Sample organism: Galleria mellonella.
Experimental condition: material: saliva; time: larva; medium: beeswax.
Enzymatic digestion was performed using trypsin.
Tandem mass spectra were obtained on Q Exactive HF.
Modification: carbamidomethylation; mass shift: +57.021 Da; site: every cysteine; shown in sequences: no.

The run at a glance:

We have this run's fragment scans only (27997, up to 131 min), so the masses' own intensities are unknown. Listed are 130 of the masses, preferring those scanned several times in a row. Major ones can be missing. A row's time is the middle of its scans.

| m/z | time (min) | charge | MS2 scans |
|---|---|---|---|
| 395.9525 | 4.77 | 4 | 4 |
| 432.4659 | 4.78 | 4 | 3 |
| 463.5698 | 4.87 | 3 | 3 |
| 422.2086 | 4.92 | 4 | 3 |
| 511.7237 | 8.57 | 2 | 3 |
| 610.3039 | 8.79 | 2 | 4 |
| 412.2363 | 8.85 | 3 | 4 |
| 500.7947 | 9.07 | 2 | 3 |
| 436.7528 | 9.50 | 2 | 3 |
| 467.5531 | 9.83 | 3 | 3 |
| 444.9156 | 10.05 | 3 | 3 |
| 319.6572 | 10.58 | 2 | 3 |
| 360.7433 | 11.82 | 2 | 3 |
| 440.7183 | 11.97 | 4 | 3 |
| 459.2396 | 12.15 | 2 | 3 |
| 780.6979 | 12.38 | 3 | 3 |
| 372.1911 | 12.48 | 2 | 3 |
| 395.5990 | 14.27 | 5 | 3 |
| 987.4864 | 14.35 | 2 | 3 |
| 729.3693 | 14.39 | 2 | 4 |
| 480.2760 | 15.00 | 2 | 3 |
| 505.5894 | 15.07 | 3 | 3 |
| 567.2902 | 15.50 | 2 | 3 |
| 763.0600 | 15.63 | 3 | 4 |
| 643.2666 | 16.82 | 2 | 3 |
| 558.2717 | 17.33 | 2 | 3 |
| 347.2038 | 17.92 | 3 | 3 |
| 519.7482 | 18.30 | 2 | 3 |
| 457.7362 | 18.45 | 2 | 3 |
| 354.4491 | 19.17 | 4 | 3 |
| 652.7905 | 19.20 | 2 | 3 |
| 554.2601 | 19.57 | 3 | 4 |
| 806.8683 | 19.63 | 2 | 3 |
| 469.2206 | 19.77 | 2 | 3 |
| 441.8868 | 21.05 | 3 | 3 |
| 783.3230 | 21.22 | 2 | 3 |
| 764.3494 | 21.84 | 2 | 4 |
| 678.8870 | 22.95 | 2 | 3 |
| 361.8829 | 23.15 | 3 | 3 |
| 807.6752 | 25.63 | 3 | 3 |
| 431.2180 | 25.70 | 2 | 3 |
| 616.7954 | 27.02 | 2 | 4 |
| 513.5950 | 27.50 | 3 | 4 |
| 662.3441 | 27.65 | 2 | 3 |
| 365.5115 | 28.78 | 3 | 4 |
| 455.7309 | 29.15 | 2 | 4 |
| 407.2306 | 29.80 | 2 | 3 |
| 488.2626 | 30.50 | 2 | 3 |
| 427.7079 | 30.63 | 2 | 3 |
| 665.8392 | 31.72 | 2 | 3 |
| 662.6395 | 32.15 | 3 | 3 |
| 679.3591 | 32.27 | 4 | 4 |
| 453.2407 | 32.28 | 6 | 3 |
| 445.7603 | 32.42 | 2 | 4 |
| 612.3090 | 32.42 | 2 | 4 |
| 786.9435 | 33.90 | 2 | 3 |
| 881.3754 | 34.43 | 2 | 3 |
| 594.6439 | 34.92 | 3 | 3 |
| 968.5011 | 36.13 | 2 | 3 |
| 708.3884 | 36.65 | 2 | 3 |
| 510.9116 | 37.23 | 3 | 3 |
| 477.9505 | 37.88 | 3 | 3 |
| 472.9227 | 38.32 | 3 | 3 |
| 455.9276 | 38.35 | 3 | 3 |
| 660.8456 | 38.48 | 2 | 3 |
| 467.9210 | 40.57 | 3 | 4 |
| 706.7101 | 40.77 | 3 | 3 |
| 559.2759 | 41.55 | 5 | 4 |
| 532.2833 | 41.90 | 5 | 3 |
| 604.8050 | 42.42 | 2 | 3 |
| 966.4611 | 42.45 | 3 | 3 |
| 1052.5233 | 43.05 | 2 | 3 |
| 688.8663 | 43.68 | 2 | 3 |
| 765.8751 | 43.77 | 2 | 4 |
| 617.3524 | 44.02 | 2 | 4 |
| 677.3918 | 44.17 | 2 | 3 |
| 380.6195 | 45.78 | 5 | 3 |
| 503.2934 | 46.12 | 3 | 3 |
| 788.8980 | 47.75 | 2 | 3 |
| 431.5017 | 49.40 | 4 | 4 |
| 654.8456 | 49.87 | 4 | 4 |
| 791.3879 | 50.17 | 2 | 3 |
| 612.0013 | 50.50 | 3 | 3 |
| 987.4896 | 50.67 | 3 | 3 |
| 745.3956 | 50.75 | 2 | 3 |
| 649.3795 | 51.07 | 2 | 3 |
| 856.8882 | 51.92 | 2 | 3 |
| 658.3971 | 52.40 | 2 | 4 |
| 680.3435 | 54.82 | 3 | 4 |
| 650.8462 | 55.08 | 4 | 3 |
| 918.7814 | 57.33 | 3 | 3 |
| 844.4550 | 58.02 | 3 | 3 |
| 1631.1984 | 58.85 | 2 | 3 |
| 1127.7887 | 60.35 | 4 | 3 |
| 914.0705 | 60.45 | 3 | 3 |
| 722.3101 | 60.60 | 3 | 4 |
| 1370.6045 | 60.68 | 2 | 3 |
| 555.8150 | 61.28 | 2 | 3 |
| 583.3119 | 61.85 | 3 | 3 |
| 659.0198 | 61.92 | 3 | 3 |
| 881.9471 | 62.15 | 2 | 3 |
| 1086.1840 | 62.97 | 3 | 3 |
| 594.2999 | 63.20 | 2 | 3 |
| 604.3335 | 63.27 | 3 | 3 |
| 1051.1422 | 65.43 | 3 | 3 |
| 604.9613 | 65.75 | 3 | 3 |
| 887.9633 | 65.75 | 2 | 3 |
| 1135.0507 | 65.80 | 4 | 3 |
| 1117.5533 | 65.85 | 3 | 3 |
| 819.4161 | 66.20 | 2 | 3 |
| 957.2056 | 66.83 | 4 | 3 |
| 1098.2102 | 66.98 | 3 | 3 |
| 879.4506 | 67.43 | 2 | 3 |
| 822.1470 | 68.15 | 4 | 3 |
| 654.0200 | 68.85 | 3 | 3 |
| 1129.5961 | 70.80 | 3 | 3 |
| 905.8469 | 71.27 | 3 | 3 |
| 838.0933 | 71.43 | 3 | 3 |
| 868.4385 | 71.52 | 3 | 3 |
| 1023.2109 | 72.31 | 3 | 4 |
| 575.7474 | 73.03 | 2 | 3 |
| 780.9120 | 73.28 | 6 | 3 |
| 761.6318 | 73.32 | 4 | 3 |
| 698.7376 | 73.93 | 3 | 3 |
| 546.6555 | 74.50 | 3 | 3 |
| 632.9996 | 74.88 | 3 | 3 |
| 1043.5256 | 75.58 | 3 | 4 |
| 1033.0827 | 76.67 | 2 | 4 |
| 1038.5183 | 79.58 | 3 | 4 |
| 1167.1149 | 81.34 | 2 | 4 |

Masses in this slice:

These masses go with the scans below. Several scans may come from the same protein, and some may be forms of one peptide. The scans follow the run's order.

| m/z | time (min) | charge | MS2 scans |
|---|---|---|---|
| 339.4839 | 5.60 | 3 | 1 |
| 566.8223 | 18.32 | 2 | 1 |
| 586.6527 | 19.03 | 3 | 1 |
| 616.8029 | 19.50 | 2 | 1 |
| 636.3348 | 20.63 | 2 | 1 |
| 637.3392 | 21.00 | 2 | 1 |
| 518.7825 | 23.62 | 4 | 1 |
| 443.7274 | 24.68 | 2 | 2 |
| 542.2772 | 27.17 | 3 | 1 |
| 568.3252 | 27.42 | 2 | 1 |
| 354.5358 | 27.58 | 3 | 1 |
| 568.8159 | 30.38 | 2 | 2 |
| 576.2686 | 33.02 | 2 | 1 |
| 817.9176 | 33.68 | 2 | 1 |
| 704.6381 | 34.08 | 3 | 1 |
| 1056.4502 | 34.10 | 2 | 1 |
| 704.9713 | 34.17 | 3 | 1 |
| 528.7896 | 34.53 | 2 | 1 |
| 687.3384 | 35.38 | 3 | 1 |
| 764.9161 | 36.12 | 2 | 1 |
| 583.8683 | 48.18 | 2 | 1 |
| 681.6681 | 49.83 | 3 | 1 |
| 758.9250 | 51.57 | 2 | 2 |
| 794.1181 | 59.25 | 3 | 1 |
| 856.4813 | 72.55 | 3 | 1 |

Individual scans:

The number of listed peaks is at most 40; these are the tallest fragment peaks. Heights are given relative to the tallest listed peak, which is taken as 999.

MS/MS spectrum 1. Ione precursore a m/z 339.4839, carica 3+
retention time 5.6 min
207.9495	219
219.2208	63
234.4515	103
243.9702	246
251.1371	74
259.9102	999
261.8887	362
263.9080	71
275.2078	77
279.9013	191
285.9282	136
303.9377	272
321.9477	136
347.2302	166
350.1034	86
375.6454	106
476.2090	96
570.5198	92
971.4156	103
Possible identities: not identified

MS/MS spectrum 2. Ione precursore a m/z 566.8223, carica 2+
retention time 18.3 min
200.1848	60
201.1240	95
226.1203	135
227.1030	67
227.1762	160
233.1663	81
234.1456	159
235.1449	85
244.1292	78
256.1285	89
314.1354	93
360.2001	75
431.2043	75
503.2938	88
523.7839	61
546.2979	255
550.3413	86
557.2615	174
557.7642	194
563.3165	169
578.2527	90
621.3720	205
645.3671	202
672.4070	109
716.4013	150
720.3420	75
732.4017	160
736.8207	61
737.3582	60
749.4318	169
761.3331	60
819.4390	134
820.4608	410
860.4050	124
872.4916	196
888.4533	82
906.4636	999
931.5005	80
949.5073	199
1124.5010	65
Possible identities:
1) LLSSSVSVANR - firm
From: 3'(2'),5'-bisphosphate nucleotidase 1 (LOC113519826, A0ABM3MZL1)
Assigned peaks:
906.4636: y9
546.2979: y5
645.3671: y6
227.1762: b2
732.4017: y7
819.4390: y8
888.4533: y9-H2O
360.2001: y3

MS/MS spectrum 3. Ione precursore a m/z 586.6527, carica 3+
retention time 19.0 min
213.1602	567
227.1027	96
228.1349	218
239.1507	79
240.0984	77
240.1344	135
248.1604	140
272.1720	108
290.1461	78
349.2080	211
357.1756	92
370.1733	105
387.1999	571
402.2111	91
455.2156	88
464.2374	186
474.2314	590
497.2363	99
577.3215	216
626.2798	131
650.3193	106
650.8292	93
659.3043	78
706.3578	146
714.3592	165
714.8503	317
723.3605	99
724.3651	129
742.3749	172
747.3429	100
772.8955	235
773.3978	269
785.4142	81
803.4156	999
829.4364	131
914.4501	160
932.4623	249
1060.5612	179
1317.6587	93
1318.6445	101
Possible identities:
1) VLVQEQKEPELDTTK at M+1 - firm
From: Uncharacterized protein LOC128201735 (LOC128201735, A0ABM3MVY1)
Assigned peaks:
803.4156: y7
213.1602: b2
714.8503: y12-NH3²⁺
773.3978: y13²⁺+i
932.4623: y8
772.8955: y13²⁺
228.1349: internal VQ
577.3215: y5
349.2080: y3
464.2374: y4
1060.5612: y9
714.3592: y12-H2O²⁺
914.4501: y8-H2O
706.3578: y6
248.1604: y2
829.4364: y14²⁺
650.3193: y11-H2O²⁺
723.3605: y12²⁺
227.1027: internal EP
1317.6587: y11
357.1756: internal VQE
402.2111: y7²⁺
455.2156: internal PELD
785.4142: y7-H2O

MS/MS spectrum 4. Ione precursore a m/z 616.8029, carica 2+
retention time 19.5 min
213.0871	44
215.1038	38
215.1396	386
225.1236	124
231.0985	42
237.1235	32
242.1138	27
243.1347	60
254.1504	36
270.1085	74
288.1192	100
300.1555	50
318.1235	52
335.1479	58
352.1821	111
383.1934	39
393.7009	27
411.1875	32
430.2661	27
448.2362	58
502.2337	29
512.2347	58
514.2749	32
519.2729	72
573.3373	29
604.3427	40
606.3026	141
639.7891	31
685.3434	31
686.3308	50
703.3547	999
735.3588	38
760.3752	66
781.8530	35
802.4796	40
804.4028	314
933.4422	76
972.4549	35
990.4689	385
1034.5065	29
Possible identities:
1) ELGETPSAICR - firm
From: Cationic protein 8 (LOC113517546, D9MNH4)
Assigned peaks:
703.3547: y6
215.1396: a2
990.4689: y9
804.4028: y7
606.3026: y5
225.1236: b2-H2O
352.1821: y6²⁺
288.1192: internal GET
933.4422: y8
270.1085: internal GET-H2O
519.2729: y4
243.1347: b2
335.1479: y2
512.2347: b5-H2O
448.2362: y3
318.1235: y2-NH3
300.1555: b3
686.3308: y6-NH3
213.0871: internal ET-H2O
231.0985: internal ET
972.4549: y9-H2O
411.1875: b4-H2O
685.3434: y6-H2O
393.7009: y7-H2O²⁺

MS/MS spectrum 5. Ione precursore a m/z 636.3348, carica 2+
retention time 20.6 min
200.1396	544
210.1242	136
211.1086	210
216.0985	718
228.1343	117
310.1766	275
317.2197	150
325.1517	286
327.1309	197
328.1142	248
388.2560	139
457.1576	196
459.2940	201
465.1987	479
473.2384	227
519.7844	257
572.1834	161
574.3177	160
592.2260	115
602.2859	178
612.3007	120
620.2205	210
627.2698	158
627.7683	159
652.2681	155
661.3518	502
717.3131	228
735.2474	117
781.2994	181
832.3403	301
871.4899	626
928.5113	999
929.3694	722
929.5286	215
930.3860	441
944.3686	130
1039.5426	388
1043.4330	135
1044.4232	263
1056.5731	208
Possible identities:
1) SQQGPLSDAAGIK - firm
From: Uncharacterized protein LOC128201735 (LOC128201735, A0ABM3MVY1)
Assigned peaks:
928.5113: y10
216.0985: b2
871.4899: y9
661.3518: y7
1039.5426: y11-NH3
519.7844: y11-H2O²⁺
1056.5731: y11
459.2940: y5
327.1309: b3-NH3
574.3177: y6
317.2197: y3
388.2560: y4
Probable second peptide in the scan: QVDPDDEYYK, 2+, precursor 636.28. Ions: b2 228.1343, y2 310.1766, y3 473.2384, y4 602.2859, y5 717.3131, y6 832.3403, y8 1044.4232

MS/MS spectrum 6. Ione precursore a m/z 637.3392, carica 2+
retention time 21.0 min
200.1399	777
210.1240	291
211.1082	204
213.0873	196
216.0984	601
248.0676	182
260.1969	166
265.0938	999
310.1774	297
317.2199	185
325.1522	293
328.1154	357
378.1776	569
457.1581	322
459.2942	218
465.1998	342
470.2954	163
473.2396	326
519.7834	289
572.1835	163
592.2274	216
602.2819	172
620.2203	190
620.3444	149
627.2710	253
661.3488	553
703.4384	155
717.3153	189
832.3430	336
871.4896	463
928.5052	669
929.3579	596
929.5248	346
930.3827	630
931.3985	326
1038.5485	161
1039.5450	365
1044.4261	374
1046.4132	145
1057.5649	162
Possible identities:
1) SQQGPLSDAAGIK at M+2 - firm
From: Uncharacterized protein LOC128201735 (LOC128201735, A0ABM3MVY1)
Assigned peaks:
928.5052: y10
216.0984: b2
661.3488: y7
871.4896: y9
1039.5450: y11-NH3
519.7834: y11-H2O²⁺
459.2942: y5
317.2199: y3
260.1969: y2
1038.5485: y11-H2O

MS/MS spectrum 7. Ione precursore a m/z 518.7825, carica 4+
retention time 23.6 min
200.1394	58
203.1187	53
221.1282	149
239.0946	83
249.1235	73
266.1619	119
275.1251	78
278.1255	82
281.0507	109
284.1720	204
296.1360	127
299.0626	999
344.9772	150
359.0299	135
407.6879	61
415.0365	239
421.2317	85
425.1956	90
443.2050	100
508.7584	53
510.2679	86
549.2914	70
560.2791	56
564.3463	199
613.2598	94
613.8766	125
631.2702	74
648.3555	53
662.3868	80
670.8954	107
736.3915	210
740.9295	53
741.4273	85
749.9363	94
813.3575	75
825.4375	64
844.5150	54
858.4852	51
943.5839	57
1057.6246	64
Possible identities:
1) GHTFMGTNVLRPLVQHHK - firm
From: Uncharacterized protein LOC116412677 (LOC116412677, A0ABM3N4D5)
Assigned peaks:
284.1720: y2
564.3463: y9²⁺
296.1360: b3
613.8766: y10²⁺
266.1619: y2-H2O
670.8954: y11²⁺
443.2050: b4
613.2598: b6-H2O
749.9363: y13²⁺
425.1956: b4-H2O
741.4273: y13-NH3²⁺
421.2317: y3
278.1255: b3-H2O
662.3868: y11-NH3²⁺
631.2702: b6
549.2914: y4
648.3555: y5
740.9295: y13-H2O²⁺
858.4852: y7

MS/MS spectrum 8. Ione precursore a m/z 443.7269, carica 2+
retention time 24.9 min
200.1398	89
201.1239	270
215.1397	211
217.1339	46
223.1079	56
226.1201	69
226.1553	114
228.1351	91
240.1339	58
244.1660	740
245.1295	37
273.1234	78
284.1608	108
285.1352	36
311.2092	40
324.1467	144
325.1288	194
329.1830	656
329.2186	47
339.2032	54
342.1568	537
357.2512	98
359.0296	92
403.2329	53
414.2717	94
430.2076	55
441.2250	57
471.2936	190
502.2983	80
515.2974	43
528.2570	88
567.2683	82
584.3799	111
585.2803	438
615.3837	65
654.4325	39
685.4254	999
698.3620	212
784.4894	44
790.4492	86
Possible identities: unknown
Part of the spectrum fits: TVTLNLPK, 2+, precursor 443.28. Ions: b2 201.1239, y2 244.1660, y3 357.2512, y4 471.2936, y5 584.3799, y6 685.4254, y7 784.4894

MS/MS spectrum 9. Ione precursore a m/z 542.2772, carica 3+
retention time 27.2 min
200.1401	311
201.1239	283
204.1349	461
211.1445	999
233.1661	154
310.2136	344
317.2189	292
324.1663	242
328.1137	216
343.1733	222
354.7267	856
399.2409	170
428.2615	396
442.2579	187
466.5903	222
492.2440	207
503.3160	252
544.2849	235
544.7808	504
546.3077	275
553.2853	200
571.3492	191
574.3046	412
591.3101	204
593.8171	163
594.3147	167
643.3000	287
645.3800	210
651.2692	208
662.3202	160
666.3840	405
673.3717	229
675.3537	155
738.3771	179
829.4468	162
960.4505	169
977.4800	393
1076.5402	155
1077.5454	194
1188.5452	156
Possible identities: no confident match

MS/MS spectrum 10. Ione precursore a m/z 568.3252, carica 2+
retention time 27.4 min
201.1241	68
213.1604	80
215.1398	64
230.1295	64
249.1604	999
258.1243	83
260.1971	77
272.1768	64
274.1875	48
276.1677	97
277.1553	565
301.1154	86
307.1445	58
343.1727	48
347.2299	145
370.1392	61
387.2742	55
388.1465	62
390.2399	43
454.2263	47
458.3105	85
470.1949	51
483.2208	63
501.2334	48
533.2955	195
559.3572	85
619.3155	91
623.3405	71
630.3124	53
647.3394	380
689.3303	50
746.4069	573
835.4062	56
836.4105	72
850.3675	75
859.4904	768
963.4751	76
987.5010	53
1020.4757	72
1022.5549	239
Possible identities:
1) IYIVNGESIK - firm
From: Uncharacterized protein LOC116412677 (LOC116412677, A0ABM3N4D5)
Assigned peaks:
249.1604: a2
859.4904: y8
746.4069: y7
277.1553: b2
647.3394: y6
1022.5549: y9
533.2955: y5
347.2299: y3
301.1154: internal NGE
213.1604: internal IV
260.1971: y2
201.1241: internal SI
388.1465: internal NGES
630.3124: y6-NH3
390.2399: b3

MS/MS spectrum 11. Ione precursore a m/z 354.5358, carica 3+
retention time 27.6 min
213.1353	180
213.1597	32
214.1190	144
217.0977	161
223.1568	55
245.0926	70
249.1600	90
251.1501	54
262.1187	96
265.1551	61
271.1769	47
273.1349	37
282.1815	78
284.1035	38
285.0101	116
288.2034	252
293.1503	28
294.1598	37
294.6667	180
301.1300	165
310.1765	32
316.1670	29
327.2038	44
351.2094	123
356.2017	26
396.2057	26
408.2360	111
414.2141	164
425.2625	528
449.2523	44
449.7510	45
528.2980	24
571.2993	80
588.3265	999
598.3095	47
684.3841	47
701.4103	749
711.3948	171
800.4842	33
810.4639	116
Possible identities:
1) FNVLYHIR - firm
From: Uncharacterized protein LOC128201735 (LOC128201735, A0ABM3MVY1)
Assigned peaks:
588.3265: y4
701.4103: y5
425.2625: y3
288.2034: y2
213.1353: y3²⁺
294.6667: y4²⁺
301.1300: internal YH
414.2141: internal LYH
214.1190: internal NV
351.2094: y5²⁺
408.2360: y3-NH3
262.1187: b2
571.2993: y4-NH3
245.0926: b2-NH3
223.1568: internal HI-CO
251.1501: internal HI
271.1769: y2-NH3
684.3841: y5-NH3
449.7510: y7-NH3²⁺+i
327.2038: internal NVL
449.2523: y7-NH3²⁺
273.1349: internal YH-CO
800.4842: y6
213.1597: internal VL

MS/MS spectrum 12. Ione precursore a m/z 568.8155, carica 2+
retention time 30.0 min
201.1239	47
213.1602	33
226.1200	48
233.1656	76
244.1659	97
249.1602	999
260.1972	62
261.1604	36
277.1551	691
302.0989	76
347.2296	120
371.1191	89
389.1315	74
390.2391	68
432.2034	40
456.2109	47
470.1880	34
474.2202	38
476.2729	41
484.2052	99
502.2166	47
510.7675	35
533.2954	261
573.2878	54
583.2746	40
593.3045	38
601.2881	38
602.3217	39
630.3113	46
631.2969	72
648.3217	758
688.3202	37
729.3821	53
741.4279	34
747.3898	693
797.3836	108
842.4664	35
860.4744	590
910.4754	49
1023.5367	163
Compared with scan 10, this peptide measures about 0.98 Da heavier. The peaks in common include that scan's b2, b3, y2, y3 and y5. Shifted by that mass: scan 10's y6 to 648.3217, y7 to 747.3898, y8 to 860.4744, y9 to 1023.5367.
Possible identities:
1) IYIVN[+0.9840]GESIK - firm
From: Uncharacterized protein LOC116412677 (LOC116412677, A0ABM3N4D5)
Assigned peaks:
249.1602: a2
648.3217: y6
747.3898: y7
277.1551: b2
860.4744: y8
533.2954: y5
1023.5367: y9
347.2296: y3
302.0989: internal N[+0.9840]GE
389.1315: internal N[+0.9840]GES
631.2969: y6-NH3
390.2391: b3
260.1972: y2
729.3821: y7-H2O
201.1239: internal SI
630.3113: y6-H2O
476.2729: y4
842.4664: y8-H2O
213.1602: internal IV

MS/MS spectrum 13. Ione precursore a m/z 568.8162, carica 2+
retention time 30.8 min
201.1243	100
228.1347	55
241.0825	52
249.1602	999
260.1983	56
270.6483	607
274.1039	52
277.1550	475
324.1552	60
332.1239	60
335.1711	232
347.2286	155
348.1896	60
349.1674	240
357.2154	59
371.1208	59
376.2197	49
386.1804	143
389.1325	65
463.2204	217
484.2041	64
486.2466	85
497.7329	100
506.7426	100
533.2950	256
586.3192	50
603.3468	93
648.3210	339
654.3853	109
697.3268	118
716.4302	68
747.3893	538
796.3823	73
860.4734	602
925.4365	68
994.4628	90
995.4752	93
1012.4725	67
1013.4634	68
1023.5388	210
Same precursor as scan 12. Shared peaks include that scan's b2, y2, y3, y5, y6, y7, y8 and y9.
Possible identities:
1) IYIVN[+0.9840]GESIK - firm
From: Uncharacterized protein LOC116412677 (LOC116412677, A0ABM3N4D5)
Assigned peaks:
249.1602: a2
860.4734: y8
747.3893: y7
277.1550: b2
648.3210: y6
533.2950: y5
1023.5388: y9
347.2286: y3
201.1243: internal SI
389.1325: internal N[+0.9840]GES
260.1983: y2
274.1039: internal GES
586.3192: b5-H2O

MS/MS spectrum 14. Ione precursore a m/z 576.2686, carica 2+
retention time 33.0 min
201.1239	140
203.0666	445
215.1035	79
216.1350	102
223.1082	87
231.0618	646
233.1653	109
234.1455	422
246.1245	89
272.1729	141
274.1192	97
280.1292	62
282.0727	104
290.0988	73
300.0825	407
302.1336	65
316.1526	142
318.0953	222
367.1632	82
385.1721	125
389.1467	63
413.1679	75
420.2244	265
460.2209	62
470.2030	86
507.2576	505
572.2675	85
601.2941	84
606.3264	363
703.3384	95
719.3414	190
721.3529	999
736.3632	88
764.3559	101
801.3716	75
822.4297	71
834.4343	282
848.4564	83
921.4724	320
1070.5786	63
Possible identities:
1) DDSLDVSWSK - firm
From: Uncharacterized protein LOC128201735 (LOC128201735, A0ABM3MVY1)
Assigned peaks:
721.3529: y6
231.0618: b2
507.2576: y4
203.0666: a2
234.1455: y2
300.0825: b3-H2O
606.3264: y5
921.4724: y8
834.4343: y7
420.2244: y3
318.0953: b3
316.1526: internal DSL
201.1239: internal SL
216.1350: y2-H2O
274.1192: internal SW
703.3384: y6-H2O
246.1245: internal SW-CO
215.1035: internal DV
413.1679: b4-H2O
290.0988: a3
302.1336: internal DVS
460.2209: internal VSWS

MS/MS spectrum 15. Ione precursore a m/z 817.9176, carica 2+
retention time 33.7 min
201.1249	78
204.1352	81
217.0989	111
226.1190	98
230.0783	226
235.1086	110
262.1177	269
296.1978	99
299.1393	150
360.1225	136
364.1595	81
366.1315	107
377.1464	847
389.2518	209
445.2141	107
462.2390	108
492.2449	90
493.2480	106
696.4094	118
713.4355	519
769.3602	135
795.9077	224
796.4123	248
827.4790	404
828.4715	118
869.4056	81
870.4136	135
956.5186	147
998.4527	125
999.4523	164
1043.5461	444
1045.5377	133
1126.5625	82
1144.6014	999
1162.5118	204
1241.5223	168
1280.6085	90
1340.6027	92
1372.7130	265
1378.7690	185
Possible identities:
1) FNDITSENPQVTLR at M+1 - firm
From: Laminin subunit alpha (LOC113513456, A0ABM3MJ95)
Assigned peaks:
1144.6014: y10
377.1464: b3
713.4355: y6
1043.5461: y9
827.4790: y7
262.1177: b2
1372.7130: y12
230.0783: internal ND
389.2518: y3
956.5186: y8
360.1225: b3-NH3
696.4094: y6-NH3
226.1190: internal PQ
201.1249: internal VT

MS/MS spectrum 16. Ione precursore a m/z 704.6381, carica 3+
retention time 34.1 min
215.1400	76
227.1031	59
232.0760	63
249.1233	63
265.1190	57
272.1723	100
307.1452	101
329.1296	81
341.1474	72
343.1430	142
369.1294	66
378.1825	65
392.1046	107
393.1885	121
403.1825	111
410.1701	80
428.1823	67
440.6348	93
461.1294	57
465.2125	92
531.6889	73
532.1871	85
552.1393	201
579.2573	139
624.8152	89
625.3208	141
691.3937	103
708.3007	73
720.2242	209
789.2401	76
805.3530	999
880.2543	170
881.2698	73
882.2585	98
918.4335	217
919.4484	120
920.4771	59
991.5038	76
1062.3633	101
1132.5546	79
Possible identities:
1) CACCPACVTLLPENSACK at M+1 - firm
From: Cationic protein 8 (LOC113517546, D9MNH4)
Assigned peaks:
805.3530: y7
918.4335: y8
720.2242: b6
552.1393: b4
880.2543: b7
579.2573: y5
403.1825: y7²⁺
392.1046: b3
1062.3633: b9-H2O
307.1452: y2
465.2125: y4
329.1296: internal CPA
1132.5546: y10
215.1400: internal TL
708.3007: y6
341.1474: internal PEN
428.1823: internal PENS
378.1825: y3
232.0760: b2
227.1031: internal PE

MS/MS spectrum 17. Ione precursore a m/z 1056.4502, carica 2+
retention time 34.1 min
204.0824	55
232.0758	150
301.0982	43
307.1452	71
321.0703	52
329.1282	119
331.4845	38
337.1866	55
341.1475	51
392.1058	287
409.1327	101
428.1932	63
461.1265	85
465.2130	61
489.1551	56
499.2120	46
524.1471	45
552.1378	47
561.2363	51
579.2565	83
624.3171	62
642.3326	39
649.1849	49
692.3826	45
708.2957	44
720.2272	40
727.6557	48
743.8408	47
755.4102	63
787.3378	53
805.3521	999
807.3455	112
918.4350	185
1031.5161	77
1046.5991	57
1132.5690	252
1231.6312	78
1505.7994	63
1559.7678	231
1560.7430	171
Possible identities:
1) CACCPACVTLLPENSACK at M+1 - firm
From: Cationic protein 8 (LOC113517546, D9MNH4)
Assigned peaks:
805.3521: y7
392.1058: b3
1132.5690: y10
1559.7678: y14
918.4350: y8
232.0758: b2
329.1282: internal CPA
579.2565: y5
1231.6312: y11
1031.5161: y9
307.1452: y2
465.2130: y4
204.0824: a2
787.3378: y7-H2O
321.0703: internal CC
341.1475: internal PEN
649.1849: b5
552.1378: b4
499.2120: internal PENSA
708.2957: y6
720.2272: b6
642.3326: internal PACVTL

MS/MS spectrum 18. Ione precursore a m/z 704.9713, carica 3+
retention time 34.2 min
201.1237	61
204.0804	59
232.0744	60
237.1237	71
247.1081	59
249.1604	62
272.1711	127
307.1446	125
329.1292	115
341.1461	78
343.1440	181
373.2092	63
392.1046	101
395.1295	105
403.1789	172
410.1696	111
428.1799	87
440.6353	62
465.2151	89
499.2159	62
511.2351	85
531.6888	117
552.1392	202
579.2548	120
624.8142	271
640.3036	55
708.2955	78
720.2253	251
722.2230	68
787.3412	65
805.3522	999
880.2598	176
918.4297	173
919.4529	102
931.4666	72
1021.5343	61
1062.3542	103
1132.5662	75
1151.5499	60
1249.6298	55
Possible identities:
1) CACCPACVTLLPENSACK at M+2 - firm
From: Cationic protein 8 (LOC113517546, D9MNH4)
Assigned peaks:
805.3522: y7
720.2253: b6
552.1392: b4
880.2598: b7
918.4297: y8
403.1789: y7²⁺
307.1446: y2
579.2548: y5
329.1292: internal CPA
1062.3542: b9-H2O
392.1046: b3
465.2151: y4
428.1799: internal PENS
341.1461: internal PEN
708.2955: y6
1132.5662: y10
787.3412: y7-H2O
499.2159: internal PENSA
201.1237: internal VT
232.0744: b2
204.0804: a2

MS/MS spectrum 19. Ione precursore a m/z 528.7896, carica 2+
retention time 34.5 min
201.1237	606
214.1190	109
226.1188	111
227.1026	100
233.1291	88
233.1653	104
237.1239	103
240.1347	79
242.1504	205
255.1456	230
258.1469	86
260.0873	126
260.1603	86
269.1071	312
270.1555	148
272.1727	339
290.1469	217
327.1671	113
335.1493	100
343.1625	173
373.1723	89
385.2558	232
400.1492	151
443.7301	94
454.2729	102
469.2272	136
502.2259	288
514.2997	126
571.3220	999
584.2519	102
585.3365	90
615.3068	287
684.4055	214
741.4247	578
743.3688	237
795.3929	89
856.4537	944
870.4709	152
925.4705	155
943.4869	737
Possible identities:
1) SLLQLPDDR - firm
From: Laminin subunit alpha (LOC113513456, A0ABM3MJ95)
Assigned peaks:
856.4537: y7
201.1237: b2
502.2259: y4
615.3068: y5
743.3688: y6
290.1469: y2

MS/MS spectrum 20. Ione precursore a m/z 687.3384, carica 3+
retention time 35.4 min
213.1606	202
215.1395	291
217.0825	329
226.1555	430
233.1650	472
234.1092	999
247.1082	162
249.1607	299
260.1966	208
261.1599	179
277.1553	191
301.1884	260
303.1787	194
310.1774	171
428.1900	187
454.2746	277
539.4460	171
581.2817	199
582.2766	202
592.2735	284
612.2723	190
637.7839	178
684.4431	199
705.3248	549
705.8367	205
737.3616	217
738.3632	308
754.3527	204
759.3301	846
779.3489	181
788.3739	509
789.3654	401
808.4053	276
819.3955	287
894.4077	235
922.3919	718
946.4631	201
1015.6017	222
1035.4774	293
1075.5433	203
Possible identities: unknown

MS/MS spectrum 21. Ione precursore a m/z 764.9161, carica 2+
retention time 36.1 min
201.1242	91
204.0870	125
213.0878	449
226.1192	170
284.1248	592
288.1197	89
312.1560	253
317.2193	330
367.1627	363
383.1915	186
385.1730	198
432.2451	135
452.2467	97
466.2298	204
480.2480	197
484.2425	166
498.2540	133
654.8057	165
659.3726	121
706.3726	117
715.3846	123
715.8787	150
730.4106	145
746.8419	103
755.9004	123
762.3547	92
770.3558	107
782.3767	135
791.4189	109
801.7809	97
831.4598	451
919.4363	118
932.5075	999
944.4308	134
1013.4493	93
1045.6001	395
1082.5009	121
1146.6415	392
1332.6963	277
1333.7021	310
Possible identities:
1) VPDATITTANIDGIK - firm
From: Uncharacterized protein LOC128201735 (LOC128201735, A0ABM3MVY1)
Assigned peaks:
932.5075: y9
284.1248: internal PDA
831.4598: y8
213.0878: internal PD
1045.6001: y10
1146.6415: y11
317.2193: y3
1333.7021: y13+i
1332.6963: y13
312.1560: b3
466.2298: b5-H2O
385.1730: internal PDAT
383.1915: b4
484.2425: b5
730.4106: y7
432.2451: y4
498.2540: internal PDATI
715.3846: y14²⁺
659.3726: y6
706.3726: y14-H2O²⁺
288.1197: internal DAT

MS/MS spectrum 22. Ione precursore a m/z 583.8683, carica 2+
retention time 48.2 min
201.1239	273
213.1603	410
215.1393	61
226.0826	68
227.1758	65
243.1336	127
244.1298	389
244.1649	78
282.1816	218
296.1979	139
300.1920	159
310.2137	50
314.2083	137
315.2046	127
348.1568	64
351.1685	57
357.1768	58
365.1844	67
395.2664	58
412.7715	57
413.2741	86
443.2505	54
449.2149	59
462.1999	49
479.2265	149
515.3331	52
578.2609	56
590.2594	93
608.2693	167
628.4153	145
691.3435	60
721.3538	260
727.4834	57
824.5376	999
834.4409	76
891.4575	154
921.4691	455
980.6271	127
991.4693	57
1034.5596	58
Possible identities:
1) SVGVPVILNLR - firm
From: S-formylglutathione hydrolase (LOC113522694, A0A6J1X3X9)
Assigned peaks:
824.5376: y7
244.1298: b3
628.4153: y5
296.1979: internal VPV
980.6271: y9
412.7715: y7²⁺
727.4834: y6
515.3331: y4
310.2137: internal PVI

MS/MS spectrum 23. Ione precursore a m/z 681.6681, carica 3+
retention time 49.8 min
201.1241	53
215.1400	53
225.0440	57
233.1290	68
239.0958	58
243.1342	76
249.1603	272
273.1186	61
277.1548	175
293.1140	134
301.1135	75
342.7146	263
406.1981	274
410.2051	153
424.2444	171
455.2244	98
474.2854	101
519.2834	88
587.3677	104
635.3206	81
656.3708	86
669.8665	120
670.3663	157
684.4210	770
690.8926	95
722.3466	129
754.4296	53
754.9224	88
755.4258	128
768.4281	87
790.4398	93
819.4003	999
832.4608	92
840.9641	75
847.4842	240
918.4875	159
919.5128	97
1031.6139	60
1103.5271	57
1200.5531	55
Possible identities: unassigned

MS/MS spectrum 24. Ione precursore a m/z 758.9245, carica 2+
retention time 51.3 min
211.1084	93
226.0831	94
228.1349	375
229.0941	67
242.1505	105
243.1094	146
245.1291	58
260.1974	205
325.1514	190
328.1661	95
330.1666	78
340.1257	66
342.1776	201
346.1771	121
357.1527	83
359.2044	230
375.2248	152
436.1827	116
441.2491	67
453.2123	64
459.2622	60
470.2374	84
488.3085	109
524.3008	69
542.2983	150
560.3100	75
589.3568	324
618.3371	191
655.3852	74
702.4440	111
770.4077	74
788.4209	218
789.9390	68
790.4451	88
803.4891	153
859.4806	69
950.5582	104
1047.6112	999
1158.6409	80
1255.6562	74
Possible identities: unidentified

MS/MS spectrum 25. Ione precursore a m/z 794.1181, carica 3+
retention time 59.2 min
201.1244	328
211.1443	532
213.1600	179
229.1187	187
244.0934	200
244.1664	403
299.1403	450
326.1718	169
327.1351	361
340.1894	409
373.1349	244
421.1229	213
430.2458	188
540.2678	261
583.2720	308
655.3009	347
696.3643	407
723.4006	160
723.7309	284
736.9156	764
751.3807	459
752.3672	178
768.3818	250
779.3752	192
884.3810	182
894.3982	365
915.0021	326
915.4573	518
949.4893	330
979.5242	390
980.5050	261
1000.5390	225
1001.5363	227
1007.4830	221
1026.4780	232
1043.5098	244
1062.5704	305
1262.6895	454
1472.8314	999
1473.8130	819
Possible identities:
1) IVPLEGGEIPISLLNYRPSANK - good
From: Laminin subunit alpha (LOC113513456, A0ABM3MJ95)
Assigned peaks:
1472.8314: y13
736.9156: y13²⁺
1262.6895: y11
340.1894: internal PLE
979.5242: y18²⁺
949.4893: y8
915.0021: y17²⁺
583.2720: internal PLEGGE
1062.5704: y9
723.7309: y20³⁺+i
373.1349: internal EGGE
244.0934: internal EGG
213.1600: b2
723.4006: y20³⁺

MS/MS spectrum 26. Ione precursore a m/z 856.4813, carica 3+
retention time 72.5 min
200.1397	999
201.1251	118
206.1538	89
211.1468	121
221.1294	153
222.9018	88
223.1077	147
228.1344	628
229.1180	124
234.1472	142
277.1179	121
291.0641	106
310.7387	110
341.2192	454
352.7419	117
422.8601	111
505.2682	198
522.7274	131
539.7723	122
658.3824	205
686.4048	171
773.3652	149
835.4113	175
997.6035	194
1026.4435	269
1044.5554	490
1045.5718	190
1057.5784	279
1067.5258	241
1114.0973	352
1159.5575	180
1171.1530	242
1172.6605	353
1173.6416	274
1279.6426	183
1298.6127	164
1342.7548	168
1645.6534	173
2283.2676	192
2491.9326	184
Possible identities: no reliable match

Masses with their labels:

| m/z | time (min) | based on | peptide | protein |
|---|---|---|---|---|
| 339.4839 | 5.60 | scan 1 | unknown | - |
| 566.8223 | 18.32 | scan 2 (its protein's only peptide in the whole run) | LLSSSVSVANR | 3'(2'),5'-bisphosphate nucleotidase 1 (A0ABM3MZL1) (rests on one peptide) |
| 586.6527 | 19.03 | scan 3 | VLVQEQKEPELDTTK at M+1 | Uncharacterized protein LOC128201735 (A0ABM3MVY1) |
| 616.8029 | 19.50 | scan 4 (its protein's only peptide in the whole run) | ELGETPSAICR | Cationic protein 8 (D9MNH4) (rests on one peptide) |
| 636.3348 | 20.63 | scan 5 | SQQGPLSDAAGIK | Uncharacterized protein LOC128201735 (A0ABM3MVY1) |
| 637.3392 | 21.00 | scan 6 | SQQGPLSDAAGIK at M+2 | Uncharacterized protein LOC128201735 (A0ABM3MVY1) |
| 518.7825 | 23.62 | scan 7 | GHTFMGTNVLRPLVQHHK | Uncharacterized protein LOC116412677 (A0ABM3N4D5) |
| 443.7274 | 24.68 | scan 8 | unknown | - |
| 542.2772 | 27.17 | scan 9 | unknown | - |
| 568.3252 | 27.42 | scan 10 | IYIVNGESIK | Uncharacterized protein LOC116412677 (A0ABM3N4D5) |
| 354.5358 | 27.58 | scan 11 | FNVLYHIR | Uncharacterized protein LOC128201735 (A0ABM3MVY1) |
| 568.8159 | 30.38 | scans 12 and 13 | IYIVN[+0.9840]GESIK | Uncharacterized protein LOC116412677 (A0ABM3N4D5) |
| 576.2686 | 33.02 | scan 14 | DDSLDVSWSK | Uncharacterized protein LOC128201735 (A0ABM3MVY1) |
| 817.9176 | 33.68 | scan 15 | FNDITSENPQVTLR at M+1 | Laminin subunit alpha (A0ABM3MJ95) |
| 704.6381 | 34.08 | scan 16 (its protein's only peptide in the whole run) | CACCPACVTLLPENSACK at M+1 | Cationic protein 8 (D9MNH4) (rests on one peptide) |
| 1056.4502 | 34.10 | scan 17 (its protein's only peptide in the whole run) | CACCPACVTLLPENSACK at M+1 | Cationic protein 8 (D9MNH4) (rests on one peptide) |
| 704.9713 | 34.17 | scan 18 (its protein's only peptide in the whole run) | CACCPACVTLLPENSACK at M+2 | Cationic protein 8 (D9MNH4) (rests on one peptide) |
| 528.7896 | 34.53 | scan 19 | SLLQLPDDR | Laminin subunit alpha (A0ABM3MJ95) |
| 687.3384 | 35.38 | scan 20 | unknown | - |
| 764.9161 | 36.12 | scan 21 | VPDATITTANIDGIK | Uncharacterized protein LOC128201735 (A0ABM3MVY1) |
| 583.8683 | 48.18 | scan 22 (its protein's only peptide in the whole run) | SVGVPVILNLR | S-formylglutathione hydrolase (A0A6J1X3X9) (rests on one peptide) |
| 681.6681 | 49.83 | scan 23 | unknown | - |
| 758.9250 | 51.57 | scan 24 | unknown | - |
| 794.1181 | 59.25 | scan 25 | IVPLEGGEIPISLLNYRPSANK | Laminin subunit alpha (A0ABM3MJ95) |
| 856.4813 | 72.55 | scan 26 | unknown | - |

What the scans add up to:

- Scans 3, 5, 6, 11, 14 and 21: 5 peptides of Uncharacterized protein LOC128201735 (LOC128201735, A0ABM3MVY1). These scans cover residues 36-45, 81-95, 106-128 and 135-147 of its 156 residues.
- Scans 4, 16, 17 and 18: 2 peptides of Cationic protein 8 (LOC113517546, D9MNH4). These scans cover residues 56-73 and 78-88 of its 106 residues.
- Scans 7, 10, 12 and 13: 2 peptides of Uncharacterized protein LOC116412677 (LOC116412677, A0ABM3N4D5). These scans cover residues 17-34 and 56-65 of its 111 residues.
- Scans 15, 19 and 25: 3 peptides of Laminin subunit alpha (LOC113513456, A0ABM3MJ95). These scans cover residues 187-208, 1276-1284 and 3065-3078 of its 3689 residues.